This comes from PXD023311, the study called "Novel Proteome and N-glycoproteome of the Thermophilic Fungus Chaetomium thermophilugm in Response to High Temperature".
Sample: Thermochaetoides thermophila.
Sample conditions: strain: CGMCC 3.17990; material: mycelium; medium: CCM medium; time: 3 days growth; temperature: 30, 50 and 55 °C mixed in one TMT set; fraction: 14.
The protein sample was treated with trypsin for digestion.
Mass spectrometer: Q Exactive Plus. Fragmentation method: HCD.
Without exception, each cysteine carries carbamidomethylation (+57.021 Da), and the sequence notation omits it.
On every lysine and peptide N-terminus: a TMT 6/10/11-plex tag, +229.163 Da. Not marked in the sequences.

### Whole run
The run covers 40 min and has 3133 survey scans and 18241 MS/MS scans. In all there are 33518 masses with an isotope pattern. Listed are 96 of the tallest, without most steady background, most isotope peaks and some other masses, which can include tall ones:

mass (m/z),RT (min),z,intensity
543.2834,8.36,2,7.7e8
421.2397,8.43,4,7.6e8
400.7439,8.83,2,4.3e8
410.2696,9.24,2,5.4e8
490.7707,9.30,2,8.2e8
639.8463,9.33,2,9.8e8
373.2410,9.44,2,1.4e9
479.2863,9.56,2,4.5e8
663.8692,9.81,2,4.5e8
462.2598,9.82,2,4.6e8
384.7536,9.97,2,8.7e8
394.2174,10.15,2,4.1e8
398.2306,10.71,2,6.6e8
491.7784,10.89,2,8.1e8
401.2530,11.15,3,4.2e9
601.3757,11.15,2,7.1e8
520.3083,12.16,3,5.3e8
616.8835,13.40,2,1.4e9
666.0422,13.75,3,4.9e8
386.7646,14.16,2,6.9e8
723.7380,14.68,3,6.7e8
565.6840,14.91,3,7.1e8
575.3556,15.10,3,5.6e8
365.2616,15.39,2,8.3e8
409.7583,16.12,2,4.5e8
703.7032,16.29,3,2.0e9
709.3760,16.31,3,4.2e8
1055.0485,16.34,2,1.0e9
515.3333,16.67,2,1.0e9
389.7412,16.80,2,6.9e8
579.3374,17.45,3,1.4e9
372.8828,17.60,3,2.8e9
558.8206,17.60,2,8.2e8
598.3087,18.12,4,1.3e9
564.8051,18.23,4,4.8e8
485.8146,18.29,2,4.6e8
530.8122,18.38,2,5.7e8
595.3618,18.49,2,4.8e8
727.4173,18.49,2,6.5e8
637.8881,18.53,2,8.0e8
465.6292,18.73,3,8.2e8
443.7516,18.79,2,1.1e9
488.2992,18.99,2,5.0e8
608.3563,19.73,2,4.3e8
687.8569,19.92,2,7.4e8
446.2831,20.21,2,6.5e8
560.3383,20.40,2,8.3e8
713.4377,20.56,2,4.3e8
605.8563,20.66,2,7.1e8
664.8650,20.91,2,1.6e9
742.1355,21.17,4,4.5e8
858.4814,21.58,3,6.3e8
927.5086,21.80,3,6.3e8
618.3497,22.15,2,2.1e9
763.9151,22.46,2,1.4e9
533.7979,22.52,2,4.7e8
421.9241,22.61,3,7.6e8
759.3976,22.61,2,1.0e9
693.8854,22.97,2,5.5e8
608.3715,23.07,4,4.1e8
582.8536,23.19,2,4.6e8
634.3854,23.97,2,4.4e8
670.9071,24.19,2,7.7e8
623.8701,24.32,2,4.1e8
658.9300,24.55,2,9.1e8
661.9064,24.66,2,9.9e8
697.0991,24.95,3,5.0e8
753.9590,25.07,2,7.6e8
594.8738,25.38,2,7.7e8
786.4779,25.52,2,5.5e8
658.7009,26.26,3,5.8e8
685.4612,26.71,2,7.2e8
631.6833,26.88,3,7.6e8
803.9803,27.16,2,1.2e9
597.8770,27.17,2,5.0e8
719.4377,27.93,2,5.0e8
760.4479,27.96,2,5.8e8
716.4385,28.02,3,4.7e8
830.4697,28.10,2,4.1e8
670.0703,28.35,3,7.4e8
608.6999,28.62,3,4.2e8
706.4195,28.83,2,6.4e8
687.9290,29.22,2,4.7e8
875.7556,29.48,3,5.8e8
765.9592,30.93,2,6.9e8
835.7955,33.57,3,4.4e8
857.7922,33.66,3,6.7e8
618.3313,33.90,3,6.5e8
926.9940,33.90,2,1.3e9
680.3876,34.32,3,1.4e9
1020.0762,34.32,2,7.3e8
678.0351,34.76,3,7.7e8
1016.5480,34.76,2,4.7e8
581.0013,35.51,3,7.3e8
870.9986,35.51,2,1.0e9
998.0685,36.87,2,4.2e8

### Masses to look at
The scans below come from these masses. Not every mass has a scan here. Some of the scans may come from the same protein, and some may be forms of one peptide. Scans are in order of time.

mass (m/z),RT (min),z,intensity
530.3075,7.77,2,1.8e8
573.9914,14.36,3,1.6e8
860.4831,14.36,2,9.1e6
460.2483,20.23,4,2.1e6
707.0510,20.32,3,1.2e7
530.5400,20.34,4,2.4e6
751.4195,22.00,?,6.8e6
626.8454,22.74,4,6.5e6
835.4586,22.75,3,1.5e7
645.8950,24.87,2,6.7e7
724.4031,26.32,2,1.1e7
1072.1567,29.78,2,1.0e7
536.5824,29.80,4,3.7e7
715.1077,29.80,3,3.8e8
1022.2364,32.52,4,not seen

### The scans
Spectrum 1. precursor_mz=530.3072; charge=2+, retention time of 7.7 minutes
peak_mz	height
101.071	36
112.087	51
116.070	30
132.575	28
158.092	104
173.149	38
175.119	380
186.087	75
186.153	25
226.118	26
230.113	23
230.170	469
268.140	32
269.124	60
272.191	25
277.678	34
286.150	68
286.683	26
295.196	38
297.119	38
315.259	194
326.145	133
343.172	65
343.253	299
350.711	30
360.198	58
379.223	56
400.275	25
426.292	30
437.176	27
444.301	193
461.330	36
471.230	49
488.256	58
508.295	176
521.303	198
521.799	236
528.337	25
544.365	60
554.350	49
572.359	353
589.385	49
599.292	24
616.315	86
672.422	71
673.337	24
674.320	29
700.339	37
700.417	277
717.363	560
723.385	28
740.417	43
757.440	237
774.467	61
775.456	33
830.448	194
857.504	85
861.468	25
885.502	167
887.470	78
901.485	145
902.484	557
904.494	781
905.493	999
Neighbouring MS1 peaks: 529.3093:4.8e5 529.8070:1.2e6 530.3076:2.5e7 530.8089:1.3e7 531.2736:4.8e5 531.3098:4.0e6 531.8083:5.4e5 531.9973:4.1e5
Annotated peaks: 175.119 [y1+] | 360.198 [y3+] | 488.256 [y4+] | 616.315 [y5+] | 717.363 [y6+] | 343.253 [b1+] | 444.301 [b2+] | 572.359 [b3+] | 700.417 [b4+] | 757.440 [b5+] | 885.502 [b6+] | 158.092 [y1-NH3+] | 286.150 [y2-NH3+] | 343.172 [y3-NH3+] | 471.230 [y4-NH3+] | 599.292 [y5-NH3+] | 700.339 [y6-NH3+] | 426.292 [b2-H2O+] | 554.350 [b3-H2O+] | 740.417 [b5-NH3+] | 315.259 [a1+] | 544.365 [a3+] | 672.422 [a4+] | 857.504 [a6+] | 521.303 [p-H2O++] | 521.799 [p-NH3++] | 186.087 [internal QG] | 230.113 [internal TQ] | 101.071 [Q immonium] | 112.087 [R-NH3 immonium] | 230.170 [cleaved tag]
Best hit: ITQQGQR (99%)
Protein: 40S ribosomal protein S19-like protein (CTHT_0071200, G0SFK8, Chaetomium thermophilum)

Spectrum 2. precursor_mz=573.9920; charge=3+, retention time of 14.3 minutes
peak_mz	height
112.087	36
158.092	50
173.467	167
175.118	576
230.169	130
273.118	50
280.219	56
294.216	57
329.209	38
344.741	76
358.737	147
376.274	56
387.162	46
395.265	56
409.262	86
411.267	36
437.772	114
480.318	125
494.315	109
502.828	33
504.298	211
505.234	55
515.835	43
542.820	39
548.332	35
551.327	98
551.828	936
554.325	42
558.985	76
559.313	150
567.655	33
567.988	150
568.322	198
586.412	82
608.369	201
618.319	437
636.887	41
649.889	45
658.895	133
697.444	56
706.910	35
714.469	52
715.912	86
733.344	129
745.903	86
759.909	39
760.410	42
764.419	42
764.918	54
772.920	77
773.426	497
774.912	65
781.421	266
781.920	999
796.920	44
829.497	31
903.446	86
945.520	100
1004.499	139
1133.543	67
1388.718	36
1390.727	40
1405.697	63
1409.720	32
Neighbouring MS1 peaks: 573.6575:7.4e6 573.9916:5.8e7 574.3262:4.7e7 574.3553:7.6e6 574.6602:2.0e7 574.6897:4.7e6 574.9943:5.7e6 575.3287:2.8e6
Annotated peaks: 175.118 [y1+] | 505.234 [y4+] | 618.319 [y5+] | 733.344 [y6+] | 903.446 [y8+] | 1004.499 [y9+] | 1133.543 [y10+] | 294.216 [b1++] | 358.737 [b2++] | 409.262 [b3++] | 437.772 [b4++] | 494.315 [b5++] | 551.828 [b6++] | 608.369 [b7++] | 658.895 [b8++] | 715.912 [b9++] | 773.426 [b10++] | 158.092 [y1-NH3+] | 273.118 [y2-NH3+] | 387.162 [y3-NH3+] | 542.820 [b6-H2O++] | 649.889 [b8-H2O++] | 706.910 [b9-H2O++] | 764.419 [b10-H2O++] | 764.918 [b10-NH3++] | 567.988 [p-H2O+++] | 112.087 [R-NH3 immonium] | 230.169 [cleaved tag] | 568.322 [p-H2O+++ iso1]
Best hit: KETGIDLTNDR (99%)
Protein: Iron-sulfur cluster biogenesis chaperone, mitochondrial (CTHT_0033740, G0S5V3, Chaetomium thermophilum)

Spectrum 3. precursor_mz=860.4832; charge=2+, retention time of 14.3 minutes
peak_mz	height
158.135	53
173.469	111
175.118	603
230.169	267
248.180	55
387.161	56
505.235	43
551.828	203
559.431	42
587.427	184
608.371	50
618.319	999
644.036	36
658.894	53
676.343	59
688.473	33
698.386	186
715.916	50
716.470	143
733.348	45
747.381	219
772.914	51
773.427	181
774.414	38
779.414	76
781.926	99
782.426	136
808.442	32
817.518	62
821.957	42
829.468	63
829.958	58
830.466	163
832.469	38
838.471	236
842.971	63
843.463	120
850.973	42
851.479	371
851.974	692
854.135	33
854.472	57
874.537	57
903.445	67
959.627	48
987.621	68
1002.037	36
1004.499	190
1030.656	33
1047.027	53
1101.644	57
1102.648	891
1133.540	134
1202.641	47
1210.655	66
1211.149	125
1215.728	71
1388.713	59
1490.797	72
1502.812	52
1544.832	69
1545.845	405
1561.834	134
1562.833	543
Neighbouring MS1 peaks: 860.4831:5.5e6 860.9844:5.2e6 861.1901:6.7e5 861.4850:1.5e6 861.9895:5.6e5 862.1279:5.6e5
The same neutral mass as scan 2, in a different charge state and at about the same time. The peaks in common include scan 2's b10++, y1+, y4+, y5+, y6+, y8+, y9+ and y10+.
Annotated peaks: 175.118 [y1+] | 505.235 [y4+] | 618.319 [y5+] | 733.348 [y6+] | 903.445 [y8+] | 1004.499 [y9+] | 1133.540 [y10+] | 587.427 [b1+] | 716.470 [b2+] | 817.518 [b3+] | 874.537 [b4+] | 987.621 [b5+] | 1102.648 [b6+] | 551.828 [b6++] | 1215.728 [b7+] | 608.371 [b7++] | 658.894 [b8++] | 715.916 [b9++] | 1545.845 [b10+] | 773.427 [b10++] | 387.161 [y3-NH3+] | 559.431 [a1+] | 688.473 [a2+] | 959.627 [a5+] | 851.479 [p-H2O++] | 851.974 [p-NH3++] | 230.169 [cleaved tag]
Best hit: KETGIDLTNDR (99%)
Protein: Iron-sulfur cluster biogenesis chaperone, mitochondrial (CTHT_0033740, G0S5V3, Chaetomium thermophilum)

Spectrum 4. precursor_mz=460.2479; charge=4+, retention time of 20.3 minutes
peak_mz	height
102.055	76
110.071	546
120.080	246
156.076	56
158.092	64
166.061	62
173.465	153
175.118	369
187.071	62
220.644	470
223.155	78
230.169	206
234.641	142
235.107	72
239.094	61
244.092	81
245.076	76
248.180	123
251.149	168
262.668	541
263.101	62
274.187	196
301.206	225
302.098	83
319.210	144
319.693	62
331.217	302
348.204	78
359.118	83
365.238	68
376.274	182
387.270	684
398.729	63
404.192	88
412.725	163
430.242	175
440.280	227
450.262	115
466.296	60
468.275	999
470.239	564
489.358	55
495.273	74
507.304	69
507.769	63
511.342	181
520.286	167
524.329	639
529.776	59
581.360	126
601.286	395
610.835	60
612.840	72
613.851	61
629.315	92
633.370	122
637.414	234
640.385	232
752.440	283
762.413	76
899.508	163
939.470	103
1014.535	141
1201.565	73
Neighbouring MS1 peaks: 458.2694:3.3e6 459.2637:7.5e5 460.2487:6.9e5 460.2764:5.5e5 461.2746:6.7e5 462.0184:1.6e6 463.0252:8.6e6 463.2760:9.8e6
Annotated peaks: 175.118 [y1+] | 274.187 [y2+] | 387.270 [y3+] | 524.329 [y4+] | 262.668 [y4++] | 637.414 [y5+] | 319.210 [y5++] | 752.440 [y6+] | 899.508 [y7+] | 1014.535 [y8+] | 507.769 [y8++] | 629.315 [y11++] | 331.217 [b1+] | 468.275 [b2+] | 234.641 [b2++] | 581.360 [b3+] | 319.693 [b4++] | 348.204 [b5++] | 412.725 [b6++] | 939.470 [b7+] | 470.239 [b7++] | 1201.565 [b9+] | 601.286 [b9++] | 158.092 [y1-NH3+] | 507.304 [y4-NH3+] | 440.280 [a2+] | 187.071 [internal GE] | 223.155 [internal HL-CO] | 235.107 [internal DF-CO] | 244.092 [internal GGE] | 245.076 [internal ED] | 251.149 [internal HL] | 263.101 [internal DF] | 302.098 [internal GED] | 359.118 [internal GGED] | 102.055 [E immonium] | 110.071 [H immonium] | 120.080 [F immonium] | 230.169 [cleaved tag]
Best hit: THLGGEDFDIHLVR (99%)
Protein: Iron-sulfur cluster biogenesis chaperone, mitochondrial (CTHT_0033740, G0S5V3, Chaetomium thermophilum)

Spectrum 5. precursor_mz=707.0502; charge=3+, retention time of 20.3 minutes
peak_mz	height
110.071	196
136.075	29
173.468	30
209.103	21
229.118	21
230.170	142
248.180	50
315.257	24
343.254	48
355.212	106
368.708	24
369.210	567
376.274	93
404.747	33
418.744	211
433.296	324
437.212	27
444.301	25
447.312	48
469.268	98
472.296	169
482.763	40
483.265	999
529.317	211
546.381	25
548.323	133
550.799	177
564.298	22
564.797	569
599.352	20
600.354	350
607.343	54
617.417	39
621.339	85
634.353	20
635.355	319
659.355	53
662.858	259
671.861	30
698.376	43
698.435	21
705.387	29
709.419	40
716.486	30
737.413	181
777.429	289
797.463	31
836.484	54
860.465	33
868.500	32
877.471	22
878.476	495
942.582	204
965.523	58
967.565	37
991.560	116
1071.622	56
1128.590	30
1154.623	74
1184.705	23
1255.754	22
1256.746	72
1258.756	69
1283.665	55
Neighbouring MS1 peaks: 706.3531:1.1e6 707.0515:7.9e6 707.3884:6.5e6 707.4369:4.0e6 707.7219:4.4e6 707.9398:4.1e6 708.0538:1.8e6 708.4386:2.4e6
Annotated peaks: 376.274 [y1+] | 433.296 [y2+] | 548.323 [y3+] | 635.355 [y4+] | 777.429 [y6+] | 878.476 [y7+] | 991.560 [y8+] | 1154.623 [y9+] | 1283.665 [y10+] | 529.317 [b3+] | 600.354 [b4+] | 737.413 [b5+] | 369.210 [b5++] | 836.484 [b6+] | 418.744 [b6++] | 965.523 [b7+] | 483.265 [b7++] | 1128.590 [b8+] | 564.797 [b8++] | 621.339 [b9++] | 671.861 [b10++] | 860.465 [y7-H2O+] | 662.858 [b10-H2O++] | 698.376 [b11-H2O++] | 709.419 [a5+] | 209.103 [internal AH] | 229.118 [internal ID] | 437.212 [internal IDAH] | 110.071 [H immonium] | 136.075 [Y immonium] | 230.170 [cleaved tag]
Best hit: AIDAHVEYITAASDGK (98%)
Protein: Carnitine O-acetyltransferase, mitochondrial (CTHT_0034140, G0S646, Chaetomium thermophilum)

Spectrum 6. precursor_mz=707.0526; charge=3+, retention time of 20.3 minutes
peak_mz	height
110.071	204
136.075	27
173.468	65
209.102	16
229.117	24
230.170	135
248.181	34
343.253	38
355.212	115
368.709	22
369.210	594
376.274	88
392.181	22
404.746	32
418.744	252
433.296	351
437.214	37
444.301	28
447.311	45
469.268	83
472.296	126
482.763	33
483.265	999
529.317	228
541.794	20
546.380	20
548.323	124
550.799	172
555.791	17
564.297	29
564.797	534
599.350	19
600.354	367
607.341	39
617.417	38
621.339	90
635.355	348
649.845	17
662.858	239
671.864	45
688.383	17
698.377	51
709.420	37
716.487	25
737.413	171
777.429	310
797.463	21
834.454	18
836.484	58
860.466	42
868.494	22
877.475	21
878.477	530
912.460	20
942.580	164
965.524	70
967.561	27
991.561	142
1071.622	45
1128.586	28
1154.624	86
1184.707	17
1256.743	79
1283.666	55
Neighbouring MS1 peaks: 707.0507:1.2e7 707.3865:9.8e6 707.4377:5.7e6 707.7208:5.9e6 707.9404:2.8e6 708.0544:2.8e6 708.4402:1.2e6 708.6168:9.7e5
The same precursor as scan 5 and at about the same time. Shared peaks include that scan's y2+, y3+, y4+, y6+, y7+, y8+, y9+ and y10+.
Annotated peaks: 376.274 [y1+] | 433.296 [y2+] | 548.323 [y3+] | 635.355 [y4+] | 777.429 [y6+] | 878.477 [y7+] | 991.561 [y8+] | 1154.624 [y9+] | 1283.666 [y10+] | 529.317 [b3+] | 600.354 [b4+] | 737.413 [b5+] | 369.210 [b5++] | 836.484 [b6+] | 418.744 [b6++] | 965.524 [b7+] | 483.265 [b7++] | 1128.586 [b8+] | 564.797 [b8++] | 621.339 [b9++] | 671.864 [b10++] | 688.383 [y5-H2O+] | 860.466 [y7-H2O+] | 555.791 [b8-H2O++] | 662.858 [b10-H2O++] | 698.377 [b11-H2O++] | 709.420 [a5+] | 209.102 [internal AH] | 229.117 [internal ID] | 392.181 [internal VEY] | 437.214 [internal IDAH] | 110.071 [H immonium] | 136.075 [Y immonium] | 230.170 [cleaved tag]
Best hit: AIDAHVEYITAASDGK (98%)
Protein: Carnitine O-acetyltransferase, mitochondrial (CTHT_0034140, G0S646, Chaetomium thermophilum)

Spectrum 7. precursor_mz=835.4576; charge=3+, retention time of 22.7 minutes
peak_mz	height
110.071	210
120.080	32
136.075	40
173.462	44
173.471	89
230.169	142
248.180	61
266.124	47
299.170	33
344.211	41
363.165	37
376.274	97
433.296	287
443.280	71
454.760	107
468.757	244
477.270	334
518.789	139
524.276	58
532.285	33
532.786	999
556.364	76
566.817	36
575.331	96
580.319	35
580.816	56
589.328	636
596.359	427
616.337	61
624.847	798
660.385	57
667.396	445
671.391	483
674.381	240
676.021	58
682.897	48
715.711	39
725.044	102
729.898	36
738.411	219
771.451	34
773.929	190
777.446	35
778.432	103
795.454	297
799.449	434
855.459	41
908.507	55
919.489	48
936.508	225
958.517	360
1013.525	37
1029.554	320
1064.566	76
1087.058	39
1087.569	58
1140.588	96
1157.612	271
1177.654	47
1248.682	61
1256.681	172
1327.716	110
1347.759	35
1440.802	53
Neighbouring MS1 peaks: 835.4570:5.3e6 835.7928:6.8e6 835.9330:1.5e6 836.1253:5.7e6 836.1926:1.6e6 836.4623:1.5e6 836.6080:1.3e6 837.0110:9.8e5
Annotated peaks: 376.274 [y1+] | 433.296 [y2+] | 596.359 [y3+] | 667.396 [y4+] | 795.454 [y5+] | 958.517 [y6+] | 1029.554 [y7+] | 1157.612 [y8+] | 1256.681 [y9+] | 1327.716 [y10+] | 1440.802 [y11+] | 344.211 [b1+] | 443.280 [b2+] | 556.364 [b3+] | 671.391 [b4+] | 799.449 [b5+] | 936.508 [b6+] | 468.757 [b6++] | 1064.566 [b7+] | 532.786 [b7++] | 1177.654 [b8+] | 589.328 [b8++] | 1248.682 [b9+] | 624.847 [b9++] | 1347.759 [b10+] | 674.381 [b10++] | 738.411 [b11++] | 773.929 [b12++] | 855.459 [b13++] | 919.489 [b14++] | 778.432 [y5-NH3+] | 1140.588 [y8-NH3+] | 524.276 [b7-NH3++] | 580.319 [b8-H2O++] | 580.816 [b8-NH3++] | 616.337 [b9-NH3++] | 729.898 [b11-NH3++] | 771.451 [a5+] | 908.507 [a6+] | 266.124 [internal QH] | 299.170 [internal AVQ] | 363.165 [internal QAY] | 110.071 [H immonium] | 136.075 [Y immonium] | 230.169 [cleaved tag]
Best hit: NVIDQHQLAVQAYQAYGK (99%)
Protein: Carnitine O-acetyltransferase, mitochondrial (CTHT_0034140, G0S646, Chaetomium thermophilum)

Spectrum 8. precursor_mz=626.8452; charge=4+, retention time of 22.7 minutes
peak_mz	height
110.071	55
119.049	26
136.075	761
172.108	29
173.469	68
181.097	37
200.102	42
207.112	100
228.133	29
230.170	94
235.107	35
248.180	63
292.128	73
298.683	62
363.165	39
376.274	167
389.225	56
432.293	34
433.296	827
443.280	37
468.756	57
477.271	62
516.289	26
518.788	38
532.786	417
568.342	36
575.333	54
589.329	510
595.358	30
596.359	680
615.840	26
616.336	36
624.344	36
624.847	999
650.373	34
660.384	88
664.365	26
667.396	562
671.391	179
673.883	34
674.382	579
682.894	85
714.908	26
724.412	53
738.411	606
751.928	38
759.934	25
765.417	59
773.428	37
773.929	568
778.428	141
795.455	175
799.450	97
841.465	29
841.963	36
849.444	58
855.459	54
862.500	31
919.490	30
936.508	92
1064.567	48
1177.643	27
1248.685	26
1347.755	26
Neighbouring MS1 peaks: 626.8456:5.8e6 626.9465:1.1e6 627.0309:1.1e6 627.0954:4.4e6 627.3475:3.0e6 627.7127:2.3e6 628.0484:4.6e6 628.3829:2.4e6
The same neutral mass as scan 7, at another charge and at about the same time. Recurring here: that scan's b12++, b13++, b14++, y1+, y2+, y3+, y4+ and y5+.
Annotated peaks: 376.274 [y1+] | 433.296 [y2+] | 596.359 [y3+] | 298.683 [y3++] | 667.396 [y4+] | 795.455 [y5+] | 664.365 [y10++] | 443.280 [b2+] | 671.391 [b4+] | 799.450 [b5+] | 936.508 [b6+] | 468.756 [b6++] | 1064.567 [b7+] | 532.786 [b7++] | 1177.643 [b8+] | 589.329 [b8++] | 1248.685 [b9+] | 624.847 [b9++] | 1347.755 [b10+] | 674.382 [b10++] | 738.411 [b11++] | 773.929 [b12++] | 855.459 [b13++] | 919.490 [b14++] | 650.373 [y4-NH3+] | 778.428 [y5-NH3+] | 615.840 [b9-H2O++] | 616.336 [b9-NH3++] | 765.417 [b12-NH3++] | 172.108 [internal QA-CO] | 200.102 [internal QA] | 207.112 [internal AY-CO] | 228.133 [internal VQ] | 235.107 [internal AY] | 292.128 [internal YQ] | 363.165 [internal QAY] | 110.071 [H immonium] | 136.075 [Y immonium] | 230.170 [cleaved tag]
Best hit: NVIDQHQLAVQAYQAYGK (99%)
Protein: Carnitine O-acetyltransferase, mitochondrial (CTHT_0034140, G0S646, Chaetomium thermophilum)

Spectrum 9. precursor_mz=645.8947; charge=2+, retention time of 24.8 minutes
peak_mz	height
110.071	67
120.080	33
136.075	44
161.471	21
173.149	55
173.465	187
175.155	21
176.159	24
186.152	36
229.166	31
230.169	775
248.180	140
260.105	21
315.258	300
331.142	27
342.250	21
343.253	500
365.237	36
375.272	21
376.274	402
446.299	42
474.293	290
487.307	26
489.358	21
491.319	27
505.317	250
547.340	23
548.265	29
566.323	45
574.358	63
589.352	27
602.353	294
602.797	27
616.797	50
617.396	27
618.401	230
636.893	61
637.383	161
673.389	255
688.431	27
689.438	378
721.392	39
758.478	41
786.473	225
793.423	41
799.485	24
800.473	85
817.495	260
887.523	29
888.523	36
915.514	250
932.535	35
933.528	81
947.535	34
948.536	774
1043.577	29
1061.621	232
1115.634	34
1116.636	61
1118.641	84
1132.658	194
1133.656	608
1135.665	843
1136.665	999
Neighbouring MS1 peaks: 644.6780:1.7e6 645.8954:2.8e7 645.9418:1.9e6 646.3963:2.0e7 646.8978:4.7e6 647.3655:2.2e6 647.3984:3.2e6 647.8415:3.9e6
Annotated peaks: 376.274 [y1+] | 505.317 [y2+] | 618.401 [y3+] | 689.438 [y4+] | 817.495 [y5+] | 948.536 [y6+] | 343.253 [b1+] | 474.293 [b2+] | 602.353 [b3+] | 673.389 [b4+] | 786.473 [b5+] | 915.514 [b6+] | 487.307 [y2-H2O+] | 799.485 [y5-H2O+] | 800.473 [y5-NH3+] | 315.258 [a1+] | 446.299 [a2+] | 574.358 [a3+] | 758.478 [a5+] | 887.523 [a6+] | 636.893 [p-H2O++] | 637.383 [p-NH3++] | 260.105 [internal MQ] | 331.142 [internal MQA] | 230.169 [cleaved tag]
Best hit: IMQALEK (99%)
Protein: 40S ribosomal protein S19-like protein (CTHT_0071200, G0SFK8, Chaetomium thermophilum)

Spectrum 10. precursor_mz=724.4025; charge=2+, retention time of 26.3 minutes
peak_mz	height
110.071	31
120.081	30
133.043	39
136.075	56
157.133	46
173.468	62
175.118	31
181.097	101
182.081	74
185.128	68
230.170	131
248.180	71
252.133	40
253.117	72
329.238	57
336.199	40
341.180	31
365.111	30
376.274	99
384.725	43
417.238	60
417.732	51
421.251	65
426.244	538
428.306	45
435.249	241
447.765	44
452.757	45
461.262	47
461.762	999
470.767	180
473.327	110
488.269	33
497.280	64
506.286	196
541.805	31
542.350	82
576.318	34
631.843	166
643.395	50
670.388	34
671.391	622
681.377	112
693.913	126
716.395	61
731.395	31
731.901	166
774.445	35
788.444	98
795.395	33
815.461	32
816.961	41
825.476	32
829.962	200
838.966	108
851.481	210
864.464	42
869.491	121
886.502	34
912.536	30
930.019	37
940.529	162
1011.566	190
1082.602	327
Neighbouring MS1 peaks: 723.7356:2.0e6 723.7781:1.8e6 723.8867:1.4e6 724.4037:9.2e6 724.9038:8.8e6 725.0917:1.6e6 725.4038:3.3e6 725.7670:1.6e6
Annotated peaks: 182.081 [y1+] | 253.117 [y2+] | 329.238 [b1+] | 428.306 [b2+] | 542.350 [b3+] | 671.391 [b4+] | 869.491 [b6+] | 940.529 [b7+] | 1011.566 [b8+] | 1082.602 [b9+] | 851.481 [b6-H2O+] | 643.395 [a4+] | 912.536 [a7+] | 341.180 [internal PTAA] | 136.075 [Y immonium] | 230.170 [cleaved tag]
Best hit: VVNEPTAAALAY (99%)
Protein: Iron-sulfur cluster biogenesis chaperone, mitochondrial (CTHT_0033740, G0S5V3, Chaetomium thermophilum)

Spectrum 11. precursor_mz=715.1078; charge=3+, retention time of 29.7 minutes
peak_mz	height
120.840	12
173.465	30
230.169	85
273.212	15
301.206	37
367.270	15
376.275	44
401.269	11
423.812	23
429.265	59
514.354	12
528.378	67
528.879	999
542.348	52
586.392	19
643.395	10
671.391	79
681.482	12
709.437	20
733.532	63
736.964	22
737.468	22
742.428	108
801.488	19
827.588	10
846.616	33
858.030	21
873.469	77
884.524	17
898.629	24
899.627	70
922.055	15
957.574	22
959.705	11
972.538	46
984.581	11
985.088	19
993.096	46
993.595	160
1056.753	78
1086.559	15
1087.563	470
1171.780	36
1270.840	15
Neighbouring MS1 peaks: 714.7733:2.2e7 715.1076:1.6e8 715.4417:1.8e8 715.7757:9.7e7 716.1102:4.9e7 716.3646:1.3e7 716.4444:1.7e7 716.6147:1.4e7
Annotated peaks: 376.275 [y1+] | 733.532 [y2+] | 367.270 [y2++] | 846.616 [y3+] | 423.812 [y3++] | 959.705 [y4+] | 1056.753 [y5+] | 528.879 [y5++] | 1171.780 [y6+] | 586.392 [y6++] | 1270.840 [y7+] | 736.964 [y9++] | 801.488 [y10++] | 858.030 [y11++] | 922.055 [y12++] | 301.206 [b1+] | 429.265 [b2+] | 542.348 [b3+] | 671.391 [b4+] | 742.428 [b5+] | 873.469 [b6+] | 972.538 [b7+] | 1087.563 [b8+] | 884.524 [b12++] | 273.212 [a1+] | 401.269 [a2+] | 514.354 [a3+] | 643.395 [a4+] | 709.437 [p-NH3+++] | 681.482 [internal PLIK] | 230.169 [cleaved tag] | 737.468 [y9++ iso1]
Best hit: AQLEAMVDPLIKK (99%)
Protein: Iron-sulfur cluster biogenesis chaperone, mitochondrial (CTHT_0033740, G0S5V3, Chaetomium thermophilum)

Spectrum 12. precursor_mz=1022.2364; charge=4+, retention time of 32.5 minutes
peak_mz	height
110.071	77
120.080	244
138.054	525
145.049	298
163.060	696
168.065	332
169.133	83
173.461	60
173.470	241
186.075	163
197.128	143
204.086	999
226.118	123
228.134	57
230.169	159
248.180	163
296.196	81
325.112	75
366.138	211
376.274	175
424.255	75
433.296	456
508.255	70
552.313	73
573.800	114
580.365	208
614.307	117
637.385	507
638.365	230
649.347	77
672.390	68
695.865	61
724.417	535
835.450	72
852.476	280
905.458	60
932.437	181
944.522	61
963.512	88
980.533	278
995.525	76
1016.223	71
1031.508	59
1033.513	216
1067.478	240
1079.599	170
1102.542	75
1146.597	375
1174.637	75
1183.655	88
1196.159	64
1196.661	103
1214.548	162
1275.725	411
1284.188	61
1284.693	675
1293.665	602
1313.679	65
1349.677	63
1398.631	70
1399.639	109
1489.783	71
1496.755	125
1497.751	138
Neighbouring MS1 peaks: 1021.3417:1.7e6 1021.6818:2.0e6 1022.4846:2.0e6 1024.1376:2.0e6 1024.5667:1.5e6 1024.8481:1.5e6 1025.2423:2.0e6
Annotated peaks: 614.307 [y5+] | 932.437 [y8+] | 1031.508 [y9+] | 1102.542 [y10+] | 1496.755 [y14+] | 649.347 [b4+] | 1067.478 [b8+] | 1214.548 [b9+] | 1398.631 [b11+] | 120.080 [F immonium] | 230.169 [cleaved tag] | 1399.639 [b11+ iso1] | 1497.751 [y14+ iso1]
Best hit: GSFQSTDDFPSPPSWPQ[+0.9840]PQPSSPSPLAVGNFPNMPR via the M+2 peak (35%) / GSFQSTDDFPSPPSWPQPQ[+0.9840]PSSPSPLAVGNFPNMPR via the M+2 peak (30%) / GSFQSTDDFPSPPSWPQPQPSSPSPLAVGNFPNMPR via the M+3 peak (25%)
Either deamidation, or the instrument picked a heavier isotope.
Protein: Uncharacterized protein (CTHT_0055590, G0SC19, Chaetomium thermophilum)

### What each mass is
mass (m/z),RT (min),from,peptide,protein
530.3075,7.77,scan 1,ITQQGQR,40S ribosomal protein S19-like protein (G0SFK8)
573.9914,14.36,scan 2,KETGIDLTNDR,"Iron-sulfur cluster biogenesis chaperone, mitochondrial (G0S5V3)"
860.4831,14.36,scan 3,KETGIDLTNDR,"Iron-sulfur cluster biogenesis chaperone, mitochondrial (G0S5V3)"
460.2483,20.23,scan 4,THLGGEDFDIHLVR,"Iron-sulfur cluster biogenesis chaperone, mitochondrial (G0S5V3)"
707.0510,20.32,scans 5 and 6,AIDAHVEYITAASDGK,"Carnitine O-acetyltransferase, mitochondrial (G0S646)"
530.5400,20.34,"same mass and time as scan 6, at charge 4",AIDAHVEYITAASDGK,"Carnitine O-acetyltransferase, mitochondrial (G0S646)"
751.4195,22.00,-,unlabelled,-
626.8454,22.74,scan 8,NVIDQHQLAVQAYQAYGK,"Carnitine O-acetyltransferase, mitochondrial (G0S646)"
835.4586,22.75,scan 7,NVIDQHQLAVQAYQAYGK,"Carnitine O-acetyltransferase, mitochondrial (G0S646)"
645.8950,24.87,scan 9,IMQALEK,40S ribosomal protein S19-like protein (G0SFK8)
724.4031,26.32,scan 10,VVNEPTAAALAY,"Iron-sulfur cluster biogenesis chaperone, mitochondrial (G0S5V3)"
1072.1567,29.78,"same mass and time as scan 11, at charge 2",AQLEAMVDPLIKK,"Iron-sulfur cluster biogenesis chaperone, mitochondrial (G0S5V3)"
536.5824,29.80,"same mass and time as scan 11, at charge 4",AQLEAMVDPLIKK,"Iron-sulfur cluster biogenesis chaperone, mitochondrial (G0S5V3)"
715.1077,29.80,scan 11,AQLEAMVDPLIKK,"Iron-sulfur cluster biogenesis chaperone, mitochondrial (G0S5V3)"
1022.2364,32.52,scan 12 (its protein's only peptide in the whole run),GSFQSTDDFPSPPSWPQ[+0.9840]PQPSSPSPLAVGNFPNMPR via the M+2 peak (uncertain),Uncharacterized protein (G0SC19) (rests on one peptide)

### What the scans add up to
- Scans 1 and 9: 2 peptides of 40S ribosomal protein S19-like protein (CTHT_0071200, G0SFK8, Chaetomium thermophilum). These scans cover residues 104-110 and 125-131 of its 153 residues.
- Scans 2, 3, 4, 10 and 11: 4 peptides of Iron-sulfur cluster biogenesis chaperone, mitochondrial (CTHT_0033740, G0S5V3, Chaetomium thermophilum). These scans cover residues 207-218, 259-272, 280-290 and 337-349 of its 663 residues.
- Scans 5, 6, 7 and 8: 2 peptides of Carnitine O-acetyltransferase, mitochondrial (CTHT_0034140, G0S646, Chaetomium thermophilum). These scans cover residues 389-406 and 486-501 of its 611 residues.